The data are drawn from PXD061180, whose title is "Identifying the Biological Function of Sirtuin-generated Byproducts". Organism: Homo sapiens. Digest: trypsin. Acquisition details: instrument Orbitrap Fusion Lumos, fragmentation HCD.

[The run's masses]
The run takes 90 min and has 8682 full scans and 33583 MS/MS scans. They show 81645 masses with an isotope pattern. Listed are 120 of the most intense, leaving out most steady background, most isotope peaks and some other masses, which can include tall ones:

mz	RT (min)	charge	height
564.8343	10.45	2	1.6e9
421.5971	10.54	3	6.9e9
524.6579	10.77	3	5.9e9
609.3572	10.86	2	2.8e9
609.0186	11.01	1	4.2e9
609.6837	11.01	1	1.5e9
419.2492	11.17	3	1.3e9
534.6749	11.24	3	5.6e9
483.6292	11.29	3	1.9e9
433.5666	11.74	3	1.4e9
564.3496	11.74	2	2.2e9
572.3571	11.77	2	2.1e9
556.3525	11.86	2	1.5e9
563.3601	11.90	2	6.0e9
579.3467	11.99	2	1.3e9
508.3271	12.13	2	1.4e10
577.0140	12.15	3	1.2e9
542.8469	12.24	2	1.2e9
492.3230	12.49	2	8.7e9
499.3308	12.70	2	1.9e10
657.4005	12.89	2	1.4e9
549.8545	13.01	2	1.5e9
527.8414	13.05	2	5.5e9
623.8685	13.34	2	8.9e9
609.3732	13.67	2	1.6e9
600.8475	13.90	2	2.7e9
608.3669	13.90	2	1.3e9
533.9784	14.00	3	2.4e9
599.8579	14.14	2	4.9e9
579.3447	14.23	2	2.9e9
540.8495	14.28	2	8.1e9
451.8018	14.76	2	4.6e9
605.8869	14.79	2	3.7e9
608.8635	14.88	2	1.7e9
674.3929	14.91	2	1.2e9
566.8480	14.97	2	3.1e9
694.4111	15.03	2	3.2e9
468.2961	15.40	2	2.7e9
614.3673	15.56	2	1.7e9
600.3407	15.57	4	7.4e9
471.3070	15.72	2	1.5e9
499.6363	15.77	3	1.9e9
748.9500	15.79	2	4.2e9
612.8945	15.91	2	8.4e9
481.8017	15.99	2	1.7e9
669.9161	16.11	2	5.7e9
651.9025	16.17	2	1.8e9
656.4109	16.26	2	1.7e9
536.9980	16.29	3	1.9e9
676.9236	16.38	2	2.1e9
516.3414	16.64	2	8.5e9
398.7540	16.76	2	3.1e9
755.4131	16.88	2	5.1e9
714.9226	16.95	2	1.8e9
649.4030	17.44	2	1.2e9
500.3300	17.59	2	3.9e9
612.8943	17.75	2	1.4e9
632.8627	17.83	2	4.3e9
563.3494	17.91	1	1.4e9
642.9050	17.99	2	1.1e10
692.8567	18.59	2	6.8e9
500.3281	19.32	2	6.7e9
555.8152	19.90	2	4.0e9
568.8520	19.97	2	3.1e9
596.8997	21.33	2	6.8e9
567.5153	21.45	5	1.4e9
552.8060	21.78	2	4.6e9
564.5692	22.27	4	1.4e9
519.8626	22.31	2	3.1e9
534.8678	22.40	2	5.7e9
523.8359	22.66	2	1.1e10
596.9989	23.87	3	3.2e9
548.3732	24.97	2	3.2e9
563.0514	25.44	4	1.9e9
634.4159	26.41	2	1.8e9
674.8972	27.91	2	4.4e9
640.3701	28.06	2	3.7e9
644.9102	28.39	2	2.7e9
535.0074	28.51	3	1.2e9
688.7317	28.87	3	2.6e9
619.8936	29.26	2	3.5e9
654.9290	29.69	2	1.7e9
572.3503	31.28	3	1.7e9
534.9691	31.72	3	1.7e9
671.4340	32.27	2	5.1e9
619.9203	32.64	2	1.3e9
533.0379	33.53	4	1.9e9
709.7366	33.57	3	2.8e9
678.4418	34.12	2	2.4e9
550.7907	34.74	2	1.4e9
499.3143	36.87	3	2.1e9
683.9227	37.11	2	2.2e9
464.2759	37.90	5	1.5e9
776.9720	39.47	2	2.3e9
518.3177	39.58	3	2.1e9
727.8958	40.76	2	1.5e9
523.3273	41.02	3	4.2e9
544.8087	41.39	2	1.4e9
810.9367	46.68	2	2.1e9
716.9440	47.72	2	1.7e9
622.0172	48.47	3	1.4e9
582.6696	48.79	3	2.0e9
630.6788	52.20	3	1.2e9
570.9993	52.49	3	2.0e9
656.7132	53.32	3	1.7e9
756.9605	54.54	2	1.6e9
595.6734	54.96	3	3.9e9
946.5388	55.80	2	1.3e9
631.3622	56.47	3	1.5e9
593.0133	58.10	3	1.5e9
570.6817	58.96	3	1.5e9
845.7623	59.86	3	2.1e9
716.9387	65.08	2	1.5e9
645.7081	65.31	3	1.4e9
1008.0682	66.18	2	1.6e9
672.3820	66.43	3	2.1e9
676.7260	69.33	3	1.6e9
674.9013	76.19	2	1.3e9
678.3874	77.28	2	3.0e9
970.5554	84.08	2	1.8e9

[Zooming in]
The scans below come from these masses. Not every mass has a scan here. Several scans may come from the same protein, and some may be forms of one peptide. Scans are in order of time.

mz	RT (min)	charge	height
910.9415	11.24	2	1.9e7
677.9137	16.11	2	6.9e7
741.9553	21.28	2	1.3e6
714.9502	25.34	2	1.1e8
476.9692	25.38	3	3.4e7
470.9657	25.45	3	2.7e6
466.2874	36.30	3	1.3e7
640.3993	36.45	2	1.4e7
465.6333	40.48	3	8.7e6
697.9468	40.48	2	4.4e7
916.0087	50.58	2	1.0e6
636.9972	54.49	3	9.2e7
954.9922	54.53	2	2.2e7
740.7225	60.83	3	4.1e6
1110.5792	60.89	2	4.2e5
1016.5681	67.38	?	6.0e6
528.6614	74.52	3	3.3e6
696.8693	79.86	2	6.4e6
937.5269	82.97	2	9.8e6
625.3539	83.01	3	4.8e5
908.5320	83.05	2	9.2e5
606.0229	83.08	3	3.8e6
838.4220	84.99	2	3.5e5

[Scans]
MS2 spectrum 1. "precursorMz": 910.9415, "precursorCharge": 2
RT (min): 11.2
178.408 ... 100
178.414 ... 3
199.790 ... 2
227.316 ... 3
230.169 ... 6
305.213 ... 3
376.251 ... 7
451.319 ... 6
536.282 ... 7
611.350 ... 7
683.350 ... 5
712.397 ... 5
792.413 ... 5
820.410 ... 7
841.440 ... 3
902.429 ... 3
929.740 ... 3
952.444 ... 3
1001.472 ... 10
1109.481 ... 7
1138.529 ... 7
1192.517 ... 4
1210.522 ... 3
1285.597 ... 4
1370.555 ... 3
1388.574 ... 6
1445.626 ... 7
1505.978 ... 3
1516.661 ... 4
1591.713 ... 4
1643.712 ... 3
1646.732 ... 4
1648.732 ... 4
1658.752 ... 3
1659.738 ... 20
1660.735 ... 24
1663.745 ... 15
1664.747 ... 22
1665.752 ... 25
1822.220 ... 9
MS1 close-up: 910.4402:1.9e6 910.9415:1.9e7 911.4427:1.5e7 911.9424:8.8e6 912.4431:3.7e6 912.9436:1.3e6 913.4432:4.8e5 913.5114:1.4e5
Interpreted peaks:
451.319  y1
611.350  y2
712.397  y3
841.440  y4
1001.472  y5
1138.529  y6
1285.597  y7
1445.626  y8
376.251  b1
536.282  b2
683.350  b3
820.410  b4
1109.481  b6
1210.522  b7
1370.555  b8
1192.517  b7-H2O
792.413  a4
902.429  parent-NH3²⁺
305.213  cleaved tag
Suggested sequence: (+304.21)-AC(+57.02)FHC(+57.02)ETC(+57.02)K(+304.21) [firm]
Source protein: LIM and SH3 domain protein 1 (LASP1, Q14847)

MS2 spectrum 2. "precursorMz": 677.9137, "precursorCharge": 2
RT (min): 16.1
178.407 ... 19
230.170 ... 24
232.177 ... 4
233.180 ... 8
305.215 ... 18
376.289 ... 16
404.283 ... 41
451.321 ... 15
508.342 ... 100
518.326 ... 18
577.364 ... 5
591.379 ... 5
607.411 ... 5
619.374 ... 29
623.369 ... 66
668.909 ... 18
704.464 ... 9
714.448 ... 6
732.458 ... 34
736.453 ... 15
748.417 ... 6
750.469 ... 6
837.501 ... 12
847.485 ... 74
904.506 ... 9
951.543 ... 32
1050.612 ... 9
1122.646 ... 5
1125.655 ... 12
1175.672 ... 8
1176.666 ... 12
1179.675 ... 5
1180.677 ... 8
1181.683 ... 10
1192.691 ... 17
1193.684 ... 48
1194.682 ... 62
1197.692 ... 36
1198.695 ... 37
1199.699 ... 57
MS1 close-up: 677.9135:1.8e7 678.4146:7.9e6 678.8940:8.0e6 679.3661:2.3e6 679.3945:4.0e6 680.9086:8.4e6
Interpreted peaks:
451.321  y1
508.342  y2
623.369  y3
732.458  b4
847.485  b5
904.506  b6
714.448  b4-H2O
704.464  a4
668.909  parent-H2O²⁺
305.215  cleaved tag
Suggested sequence: (+304.21)-SIQVDGK(+304.21) [tentative]
Source protein: Ras-related protein Rab-11A (RAB11A, P62491) (or a close relative), if the peptide is right

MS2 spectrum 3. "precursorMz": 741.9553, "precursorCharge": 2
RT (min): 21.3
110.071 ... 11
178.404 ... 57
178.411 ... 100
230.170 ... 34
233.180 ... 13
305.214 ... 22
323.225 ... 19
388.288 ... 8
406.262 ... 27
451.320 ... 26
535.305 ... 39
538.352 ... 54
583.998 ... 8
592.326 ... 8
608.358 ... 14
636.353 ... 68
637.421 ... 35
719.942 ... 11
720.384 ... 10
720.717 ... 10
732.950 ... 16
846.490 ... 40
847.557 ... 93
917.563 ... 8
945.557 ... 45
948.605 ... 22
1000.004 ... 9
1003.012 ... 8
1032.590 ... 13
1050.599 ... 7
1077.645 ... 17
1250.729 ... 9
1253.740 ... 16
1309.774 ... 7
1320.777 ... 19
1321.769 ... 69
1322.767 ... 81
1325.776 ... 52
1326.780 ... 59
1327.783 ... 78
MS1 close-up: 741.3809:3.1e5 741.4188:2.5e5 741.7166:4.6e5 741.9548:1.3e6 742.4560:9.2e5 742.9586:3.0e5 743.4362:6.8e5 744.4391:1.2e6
Interpreted peaks:
451.320  y1
538.352  y2
637.421  y3
847.557  y5
948.605  y6
1077.645  y7
406.262  b1
535.305  b2
636.353  b3
846.490  b5
945.557  b6
1032.590  b7
608.358  a3
917.563  a6
732.950  parent-H2O²⁺
305.214  cleaved tag
Suggested sequence: (+304.21)-TETPIVSK(+304.21) [firm]
Source protein: Vesicle-associated membrane protein-associated protein B/C (VAPB, O95292)

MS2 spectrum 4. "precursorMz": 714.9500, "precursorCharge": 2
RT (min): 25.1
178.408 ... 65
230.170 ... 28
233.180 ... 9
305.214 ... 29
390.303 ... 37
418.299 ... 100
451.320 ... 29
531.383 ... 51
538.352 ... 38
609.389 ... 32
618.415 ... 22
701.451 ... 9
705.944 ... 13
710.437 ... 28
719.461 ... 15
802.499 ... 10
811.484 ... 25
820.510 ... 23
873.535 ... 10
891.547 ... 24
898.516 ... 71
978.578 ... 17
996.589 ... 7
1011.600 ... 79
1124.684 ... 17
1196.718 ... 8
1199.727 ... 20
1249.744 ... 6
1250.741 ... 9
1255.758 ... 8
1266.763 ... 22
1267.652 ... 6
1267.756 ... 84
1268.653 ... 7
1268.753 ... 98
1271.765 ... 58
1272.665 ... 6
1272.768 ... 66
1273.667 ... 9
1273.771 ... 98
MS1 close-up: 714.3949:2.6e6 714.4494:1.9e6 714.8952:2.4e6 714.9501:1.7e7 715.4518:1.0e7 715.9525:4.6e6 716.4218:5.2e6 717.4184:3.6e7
Interpreted peaks:
451.320  y1
538.352  y2
609.389  y3
710.437  y4
811.484  y5
898.516  y6
1011.600  y7
418.299  b1
531.383  b2
618.415  b3
719.461  b4
820.510  b5
891.547  b6
978.578  b7
701.451  b4-H2O
802.499  b5-H2O
873.535  b6-H2O
390.303  a1
705.944  parent-H2O²⁺
305.214  cleaved tag
Suggested sequence: (+304.21)-IISTTASK(+304.21) [firm]
Source protein: Vesicle-associated membrane protein-associated protein B/C (VAPB, O95292)

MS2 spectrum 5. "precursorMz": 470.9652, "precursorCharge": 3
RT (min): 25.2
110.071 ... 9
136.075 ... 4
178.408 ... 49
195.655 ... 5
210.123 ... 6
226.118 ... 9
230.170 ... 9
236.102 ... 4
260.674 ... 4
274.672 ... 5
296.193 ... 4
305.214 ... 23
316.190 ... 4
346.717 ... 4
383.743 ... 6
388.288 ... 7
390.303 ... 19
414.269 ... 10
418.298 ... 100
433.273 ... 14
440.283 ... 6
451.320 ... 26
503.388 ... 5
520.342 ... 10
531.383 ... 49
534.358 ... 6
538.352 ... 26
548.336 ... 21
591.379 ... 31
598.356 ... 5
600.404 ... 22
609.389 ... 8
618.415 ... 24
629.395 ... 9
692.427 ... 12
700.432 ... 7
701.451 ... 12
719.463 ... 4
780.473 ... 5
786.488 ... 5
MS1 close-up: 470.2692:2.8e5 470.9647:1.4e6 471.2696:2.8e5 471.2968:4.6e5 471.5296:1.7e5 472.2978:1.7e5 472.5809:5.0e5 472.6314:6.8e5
Interpreted peaks: none
Suggested sequence: no peptide assigned

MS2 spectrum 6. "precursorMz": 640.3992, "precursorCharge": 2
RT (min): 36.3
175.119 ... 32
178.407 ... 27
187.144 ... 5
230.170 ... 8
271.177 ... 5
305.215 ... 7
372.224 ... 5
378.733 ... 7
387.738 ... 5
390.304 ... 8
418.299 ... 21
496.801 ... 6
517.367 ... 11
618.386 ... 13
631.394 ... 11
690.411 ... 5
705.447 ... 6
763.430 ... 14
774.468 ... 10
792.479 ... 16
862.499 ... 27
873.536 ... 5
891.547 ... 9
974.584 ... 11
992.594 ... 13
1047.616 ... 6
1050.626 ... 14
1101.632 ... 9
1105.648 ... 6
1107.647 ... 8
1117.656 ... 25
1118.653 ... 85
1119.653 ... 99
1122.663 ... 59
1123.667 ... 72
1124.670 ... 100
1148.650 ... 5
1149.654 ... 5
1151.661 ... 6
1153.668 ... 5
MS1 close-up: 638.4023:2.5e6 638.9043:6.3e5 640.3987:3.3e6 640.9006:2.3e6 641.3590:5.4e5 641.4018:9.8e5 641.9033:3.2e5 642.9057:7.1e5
Interpreted peaks:
175.119  y1
763.430  y7
862.499  y8
418.299  b1
517.367  b2
705.447  b4
792.479  b5
891.547  b6
992.594  b7
271.177  y2-NH3
372.224  y3-NH3
774.468  b5-H2O
873.536  b6-H2O
974.584  b7-H2O
390.304  a1
631.394  parent-H2O²⁺
305.215  cleaved tag
Suggested sequence: (+304.21)-LVSTSVTIR [firm]
Source protein: Intermembrane lipid transfer protein VPS13C (VPS13C, Q709C8)

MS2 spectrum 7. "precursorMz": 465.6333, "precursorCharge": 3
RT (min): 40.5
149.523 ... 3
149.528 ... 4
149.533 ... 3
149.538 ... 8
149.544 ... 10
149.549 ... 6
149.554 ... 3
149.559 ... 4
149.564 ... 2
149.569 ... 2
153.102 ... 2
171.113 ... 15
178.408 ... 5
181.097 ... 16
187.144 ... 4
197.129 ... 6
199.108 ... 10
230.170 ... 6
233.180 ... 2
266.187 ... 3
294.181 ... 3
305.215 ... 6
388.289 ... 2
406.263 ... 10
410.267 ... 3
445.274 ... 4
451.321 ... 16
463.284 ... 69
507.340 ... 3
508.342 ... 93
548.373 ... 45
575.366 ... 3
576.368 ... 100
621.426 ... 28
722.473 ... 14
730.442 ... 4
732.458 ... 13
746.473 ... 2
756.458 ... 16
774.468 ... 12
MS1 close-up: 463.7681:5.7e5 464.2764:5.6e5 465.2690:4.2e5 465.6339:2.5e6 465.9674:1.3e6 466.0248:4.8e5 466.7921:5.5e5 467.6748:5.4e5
Interpreted peaks:
451.321  y1
508.342  y2
621.426  y3
722.473  y4
410.267  y5²⁺
406.263  b1
463.284  b2
576.368  b3
774.468  b5
445.274  b2-H2O
756.458  b5-H2O
548.373  a3
746.473  a5
171.113  internal GI
181.097  internal PT-H2O
199.108  internal PT
305.215  cleaved tag
Suggested sequence: (+304.21)-TGIPTLGK(+304.21) [firm]
Source protein: Bifunctional methylenetetrahydrofolate dehydrogenase/cyclohydrolase, mitochondrial (MTHFD2, P13995)

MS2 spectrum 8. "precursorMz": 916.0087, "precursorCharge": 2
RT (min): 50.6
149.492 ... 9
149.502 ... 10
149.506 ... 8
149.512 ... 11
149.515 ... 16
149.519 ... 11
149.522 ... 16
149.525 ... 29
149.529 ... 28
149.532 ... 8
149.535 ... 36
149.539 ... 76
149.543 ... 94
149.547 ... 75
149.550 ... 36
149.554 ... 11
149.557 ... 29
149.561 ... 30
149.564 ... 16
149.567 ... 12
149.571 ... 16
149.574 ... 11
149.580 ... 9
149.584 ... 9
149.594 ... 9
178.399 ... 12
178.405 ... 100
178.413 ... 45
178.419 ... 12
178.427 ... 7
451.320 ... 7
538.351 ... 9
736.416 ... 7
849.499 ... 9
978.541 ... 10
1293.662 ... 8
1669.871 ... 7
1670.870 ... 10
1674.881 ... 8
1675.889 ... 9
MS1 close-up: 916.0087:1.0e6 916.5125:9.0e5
Interpreted peaks:
451.320  y1
538.351  y2
736.416  b5
849.499  b6
978.541  b7
1293.662  b9
Suggested sequence: (+304.21)-SSSGLLEWESK(+304.21) [good]
Source protein: Heterogeneous nuclear ribonucleoprotein L (HNRNPL, P14866)

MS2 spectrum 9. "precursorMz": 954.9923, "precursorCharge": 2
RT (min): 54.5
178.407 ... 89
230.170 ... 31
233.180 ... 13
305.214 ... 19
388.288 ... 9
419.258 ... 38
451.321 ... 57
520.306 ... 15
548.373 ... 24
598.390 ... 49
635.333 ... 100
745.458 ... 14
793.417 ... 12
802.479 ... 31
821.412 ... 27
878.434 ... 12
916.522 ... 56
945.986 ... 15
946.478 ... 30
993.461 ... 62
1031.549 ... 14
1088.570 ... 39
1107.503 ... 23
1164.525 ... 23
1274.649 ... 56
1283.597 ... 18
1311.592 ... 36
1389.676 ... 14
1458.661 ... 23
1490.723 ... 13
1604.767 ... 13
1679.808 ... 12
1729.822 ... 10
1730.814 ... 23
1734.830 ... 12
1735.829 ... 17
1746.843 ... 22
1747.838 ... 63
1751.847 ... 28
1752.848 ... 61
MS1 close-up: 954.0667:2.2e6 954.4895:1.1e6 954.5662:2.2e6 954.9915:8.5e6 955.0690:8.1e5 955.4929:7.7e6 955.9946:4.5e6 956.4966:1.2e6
Interpreted peaks:
451.321  y1
598.390  y2
745.458  y3
802.479  y4
916.522  y5
1031.549  y6
1088.570  y7
1274.649  y8
1389.676  y9
1490.723  y10
419.258  b1
520.306  b2
635.333  b3
821.412  b4
878.434  b5
993.461  b6
1107.503  b7
1164.525  b8
1311.592  b9
1458.661  b10
793.417  a4
1283.597  a9
945.986  parent-H2O²⁺
946.478  parent-NH3²⁺
305.214  cleaved tag
Suggested sequence: (+304.21)-NTDWGDNGFFK(+304.21) [firm]
Source protein: Cathepsin B (CTSB, P07858)

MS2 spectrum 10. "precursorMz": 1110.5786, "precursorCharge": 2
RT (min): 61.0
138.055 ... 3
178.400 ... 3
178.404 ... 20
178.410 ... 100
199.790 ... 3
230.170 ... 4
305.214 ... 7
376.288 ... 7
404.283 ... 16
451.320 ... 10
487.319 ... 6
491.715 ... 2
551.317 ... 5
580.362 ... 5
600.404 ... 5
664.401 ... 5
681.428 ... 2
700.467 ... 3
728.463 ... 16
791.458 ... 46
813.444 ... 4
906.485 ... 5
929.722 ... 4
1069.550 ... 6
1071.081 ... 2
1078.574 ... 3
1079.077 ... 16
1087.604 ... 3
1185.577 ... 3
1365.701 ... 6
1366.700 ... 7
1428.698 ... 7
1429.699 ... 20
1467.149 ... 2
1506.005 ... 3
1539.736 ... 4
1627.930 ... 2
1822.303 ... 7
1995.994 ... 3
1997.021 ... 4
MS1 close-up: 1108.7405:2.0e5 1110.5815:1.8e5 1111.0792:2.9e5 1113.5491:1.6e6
Interpreted peaks:
451.320  y1
580.362  y2
791.458  y4
906.485  y5
1069.550  y6
1428.698  y9
404.283  b1
551.317  b2
664.401  b3
1429.699  b9
1539.736  y10-NH3
487.319  b2-CH4SO
600.404  b3-CH4SO
728.463  b4-CH4SO
1087.604  b7-CH4SO
1365.701  b9-CH4SO
376.288  a1
1078.574  parent-CH4SO²⁺
305.214  cleaved tag
1366.700  b9-CH4SO M+1
Suggested sequence: (+304.21)-VM(+15.99)LQPFDYDPNEK(+304.21) [firm]
Source protein: Vesicle-associated membrane protein-associated protein B/C (VAPB, O95292) (or a close relative)

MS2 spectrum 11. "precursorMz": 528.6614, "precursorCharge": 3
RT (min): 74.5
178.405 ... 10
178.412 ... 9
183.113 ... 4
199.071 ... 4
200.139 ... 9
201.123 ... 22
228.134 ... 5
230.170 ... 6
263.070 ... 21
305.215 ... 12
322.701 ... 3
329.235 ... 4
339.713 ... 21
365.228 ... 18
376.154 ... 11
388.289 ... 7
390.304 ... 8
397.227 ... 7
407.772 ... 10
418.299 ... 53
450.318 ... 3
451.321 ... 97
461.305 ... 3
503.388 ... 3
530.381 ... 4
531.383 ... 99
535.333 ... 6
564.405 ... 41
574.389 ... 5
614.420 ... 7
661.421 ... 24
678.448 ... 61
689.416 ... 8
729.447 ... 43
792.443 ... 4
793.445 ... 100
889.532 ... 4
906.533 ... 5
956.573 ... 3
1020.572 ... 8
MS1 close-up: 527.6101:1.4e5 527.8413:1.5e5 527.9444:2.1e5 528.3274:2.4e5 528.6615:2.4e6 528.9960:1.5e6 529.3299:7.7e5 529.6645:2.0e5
Interpreted peaks:
451.321  y1
564.405  y2
678.448  y3
418.299  b1
531.383  b2
793.445  b4
906.533  b5
1020.572  b6
661.421  y3-NH3
889.532  y5-NH3
614.420  b3-CH4SO
729.447  b4-CH4SO
956.573  b6-CH4SO
390.304  a1
503.388  a2
200.139  internal IN-CO
228.134  internal IN
263.070  internal M(+15.99)D
376.154  internal LM(+15.99)D
305.215  cleaved tag
Suggested sequence: (+304.21)-LLM(+15.99)DINLK(+304.21) [firm]
Source protein: Intermembrane lipid transfer protein VPS13C (VPS13C, Q709C8)

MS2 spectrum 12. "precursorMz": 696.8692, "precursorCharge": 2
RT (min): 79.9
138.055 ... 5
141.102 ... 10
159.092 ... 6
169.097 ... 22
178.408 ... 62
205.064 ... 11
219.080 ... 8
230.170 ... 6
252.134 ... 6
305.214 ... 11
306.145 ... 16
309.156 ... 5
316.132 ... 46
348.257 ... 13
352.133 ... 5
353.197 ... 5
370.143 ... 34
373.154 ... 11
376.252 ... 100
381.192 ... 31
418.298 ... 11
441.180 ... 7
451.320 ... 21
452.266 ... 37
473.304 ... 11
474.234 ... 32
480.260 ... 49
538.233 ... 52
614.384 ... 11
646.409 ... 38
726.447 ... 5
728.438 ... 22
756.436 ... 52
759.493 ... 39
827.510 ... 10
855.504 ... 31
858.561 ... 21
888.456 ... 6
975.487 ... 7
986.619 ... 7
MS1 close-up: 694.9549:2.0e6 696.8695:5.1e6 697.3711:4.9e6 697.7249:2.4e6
Interpreted peaks:
370.143  y3
441.180  y4
538.233  y5
376.252  b1
473.304  b2
756.436  b4
855.504  b5
306.145  y3-CH4SO
352.133  y3-H2O
474.234  y5-CH4SO
348.257  a1
728.438  a4
827.510  a5
316.132  internal PAM(+15.99)
373.154  internal PAM(+15.99)G
381.192  internal PPW
480.260  internal PPWV
159.092  imm(W)
305.214  cleaved tag
Suggested sequence: (+304.21)-APPWVPAM(+15.99)GF [firm]
Source protein: Translocator protein (TSPO, P30536)

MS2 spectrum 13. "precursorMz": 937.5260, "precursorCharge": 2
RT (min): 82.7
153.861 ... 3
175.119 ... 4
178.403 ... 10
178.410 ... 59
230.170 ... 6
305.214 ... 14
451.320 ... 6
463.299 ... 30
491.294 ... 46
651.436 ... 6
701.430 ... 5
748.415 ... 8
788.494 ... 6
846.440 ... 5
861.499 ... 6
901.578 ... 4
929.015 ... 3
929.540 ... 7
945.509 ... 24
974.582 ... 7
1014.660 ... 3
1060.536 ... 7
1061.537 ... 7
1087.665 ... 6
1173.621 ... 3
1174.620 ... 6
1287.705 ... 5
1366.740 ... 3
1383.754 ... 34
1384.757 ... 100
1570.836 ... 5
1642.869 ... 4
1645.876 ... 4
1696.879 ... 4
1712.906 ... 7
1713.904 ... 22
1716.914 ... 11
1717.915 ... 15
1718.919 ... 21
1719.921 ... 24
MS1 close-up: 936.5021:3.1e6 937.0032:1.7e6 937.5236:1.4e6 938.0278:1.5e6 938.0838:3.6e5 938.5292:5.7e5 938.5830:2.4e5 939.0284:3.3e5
Interpreted peaks:
175.119  y1
846.440  y8
945.509  y9
1060.536  y10
1173.621  y11
1383.754  y13
491.294  b1
701.430  b3
929.540  b5
1366.740  y13-NH3
463.299  a1
929.015  parent-NH3²⁺
305.214  cleaved tag
1061.537  y10 M+1
Suggested sequence: (+304.21)-WPLLDVQAGSLQSR [good]
Source protein: Transcription factor 7-like 2 (TCF7L2, Q9NQB0)

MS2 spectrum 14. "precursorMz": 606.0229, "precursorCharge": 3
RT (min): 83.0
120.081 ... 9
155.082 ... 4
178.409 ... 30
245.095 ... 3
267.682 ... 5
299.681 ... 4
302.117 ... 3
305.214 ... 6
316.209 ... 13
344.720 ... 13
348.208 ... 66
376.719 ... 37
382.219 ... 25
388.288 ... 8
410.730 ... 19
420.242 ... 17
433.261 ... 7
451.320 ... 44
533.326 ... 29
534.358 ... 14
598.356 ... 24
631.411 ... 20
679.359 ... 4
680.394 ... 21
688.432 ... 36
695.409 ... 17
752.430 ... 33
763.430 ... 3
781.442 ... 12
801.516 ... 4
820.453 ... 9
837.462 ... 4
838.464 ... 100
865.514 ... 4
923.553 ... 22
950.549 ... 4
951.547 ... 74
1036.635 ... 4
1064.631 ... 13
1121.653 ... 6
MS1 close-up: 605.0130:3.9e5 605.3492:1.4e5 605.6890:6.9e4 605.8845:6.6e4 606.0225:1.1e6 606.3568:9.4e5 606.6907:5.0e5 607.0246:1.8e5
Interpreted peaks:
451.320  y1
598.356  y2
299.681  y2²⁺
695.409  y3
348.208  y3²⁺
752.430  y4
376.719  y4²⁺
865.514  y5
433.261  y5²⁺
420.242  b1
533.326  b2
680.394  b3
781.442  b4
838.464  b5
951.547  b6
1064.631  b7
1121.653  b8
534.358  y2-CH4SO
267.682  y2-CH4SO²⁺
631.411  y3-CH4SO
316.209  y3-CH4SO²⁺
688.432  y4-CH4SO
344.720  y4-CH4SO²⁺
801.516  y5-CH4SO
763.430  b4-H2O
820.453  b5-H2O
923.553  a6
1036.635  a7
155.082  internal GP
245.095  internal PM(+15.99)
302.117  internal GPM(+15.99)
120.081  imm(F)
305.214  cleaved tag
Suggested sequence: (+304.21)-DIFTGLIGPM(+15.99)K(+304.21) [firm]
Source protein: Ceruloplasmin (CP, P00450)

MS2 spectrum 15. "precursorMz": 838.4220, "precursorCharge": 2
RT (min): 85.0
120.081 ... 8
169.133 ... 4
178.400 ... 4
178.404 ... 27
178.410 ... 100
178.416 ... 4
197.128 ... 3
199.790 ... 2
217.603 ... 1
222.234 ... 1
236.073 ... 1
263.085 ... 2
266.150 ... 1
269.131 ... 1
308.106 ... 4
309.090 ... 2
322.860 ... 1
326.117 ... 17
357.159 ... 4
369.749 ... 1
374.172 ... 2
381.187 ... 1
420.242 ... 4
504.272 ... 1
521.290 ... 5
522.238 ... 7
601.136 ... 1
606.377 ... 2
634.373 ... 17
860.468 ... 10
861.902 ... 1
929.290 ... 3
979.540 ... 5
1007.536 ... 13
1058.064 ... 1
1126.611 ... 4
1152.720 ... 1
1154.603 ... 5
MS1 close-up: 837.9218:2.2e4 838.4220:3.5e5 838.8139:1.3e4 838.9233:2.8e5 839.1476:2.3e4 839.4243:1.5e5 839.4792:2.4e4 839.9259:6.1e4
Interpreted peaks:
326.117  y2
522.238  y4
420.242  b1
521.290  b2
634.373  b3
860.468  b5
1007.536  b6
1154.603  b7
308.106  y2-H2O
606.377  a3
979.540  a6
1126.611  a7
357.159  internal PVC(+57.02)
374.172  internal PEF
120.081  imm(F)
Suggested sequence: (+304.21)-DTLPEFFPVC(+57.02)F [firm]
Source protein: Intermembrane lipid transfer protein VPS13C (VPS13C, Q709C8)

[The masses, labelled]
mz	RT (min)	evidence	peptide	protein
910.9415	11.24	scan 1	(+304.21)-AC(+57.02)FHC(+57.02)ETC(+57.02)K(+304.21)	LASP1
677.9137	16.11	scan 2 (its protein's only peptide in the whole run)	(+304.21)-SIQVDGK(+304.21) (uncertain)	RAB11A (or a close relative), if the peptide is right (rests on one peptide)
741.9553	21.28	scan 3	(+304.21)-TETPIVSK(+304.21)	VAPB
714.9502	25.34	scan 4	(+304.21)-IISTTASK(+304.21)	VAPB
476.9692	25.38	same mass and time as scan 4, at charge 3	(+304.21)-IISTTASK(+304.21)	VAPB
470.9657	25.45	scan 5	unknown	-
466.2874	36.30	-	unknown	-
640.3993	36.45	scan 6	(+304.21)-LVSTSVTIR	VPS13C
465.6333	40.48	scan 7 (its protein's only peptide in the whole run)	(+304.21)-TGIPTLGK(+304.21)	MTHFD2 (rests on one peptide)
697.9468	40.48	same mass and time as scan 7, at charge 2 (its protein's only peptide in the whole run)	(+304.21)-TGIPTLGK(+304.21)	MTHFD2 (rests on one peptide)
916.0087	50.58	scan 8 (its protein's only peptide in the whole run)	(+304.21)-SSSGLLEWESK(+304.21)	HNRNPL (rests on one peptide)
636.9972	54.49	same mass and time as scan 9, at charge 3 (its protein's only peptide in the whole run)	(+304.21)-NTDWGDNGFFK(+304.21)	CTSB (rests on one peptide)
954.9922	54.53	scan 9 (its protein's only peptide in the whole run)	(+304.21)-NTDWGDNGFFK(+304.21)	CTSB (rests on one peptide)
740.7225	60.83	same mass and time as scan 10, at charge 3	(+304.21)-VM(+15.99)LQPFDYDPNEK(+304.21)	VAPB (or a close relative)
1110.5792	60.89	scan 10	(+304.21)-VM(+15.99)LQPFDYDPNEK(+304.21)	VAPB (or a close relative)
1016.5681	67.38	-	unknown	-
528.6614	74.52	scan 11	(+304.21)-LLM(+15.99)DINLK(+304.21)	VPS13C
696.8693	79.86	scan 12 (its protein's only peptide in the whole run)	(+304.21)-APPWVPAM(+15.99)GF	TSPO (rests on one peptide)
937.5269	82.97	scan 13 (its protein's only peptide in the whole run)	(+304.21)-WPLLDVQAGSLQSR	TCF7L2 (rests on one peptide)
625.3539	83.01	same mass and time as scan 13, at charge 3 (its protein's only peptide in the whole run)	(+304.21)-WPLLDVQAGSLQSR	TCF7L2 (rests on one peptide)
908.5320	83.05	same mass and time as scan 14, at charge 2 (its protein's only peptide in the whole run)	(+304.21)-DIFTGLIGPM(+15.99)K(+304.21)	CP (rests on one peptide)
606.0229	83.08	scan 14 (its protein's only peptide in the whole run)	(+304.21)-DIFTGLIGPM(+15.99)K(+304.21)	CP (rests on one peptide)
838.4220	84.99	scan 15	(+304.21)-DTLPEFFPVC(+57.02)F	VPS13C

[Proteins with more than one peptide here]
- Scans 3, 4 and 10: 3 peptides of Vesicle-associated membrane protein-associated protein B/C (VAPB, O95292). These scans cover residues 71-83 and 140-155 of its 243 residues. 1 of the peptides could also come from a close relative.
- Scans 6, 11 and 15: 3 peptides of Intermembrane lipid transfer protein VPS13C (VPS13C, Q709C8). These scans cover residues 536-544, 1754-1761 and 2731-2741 of its 3753 residues.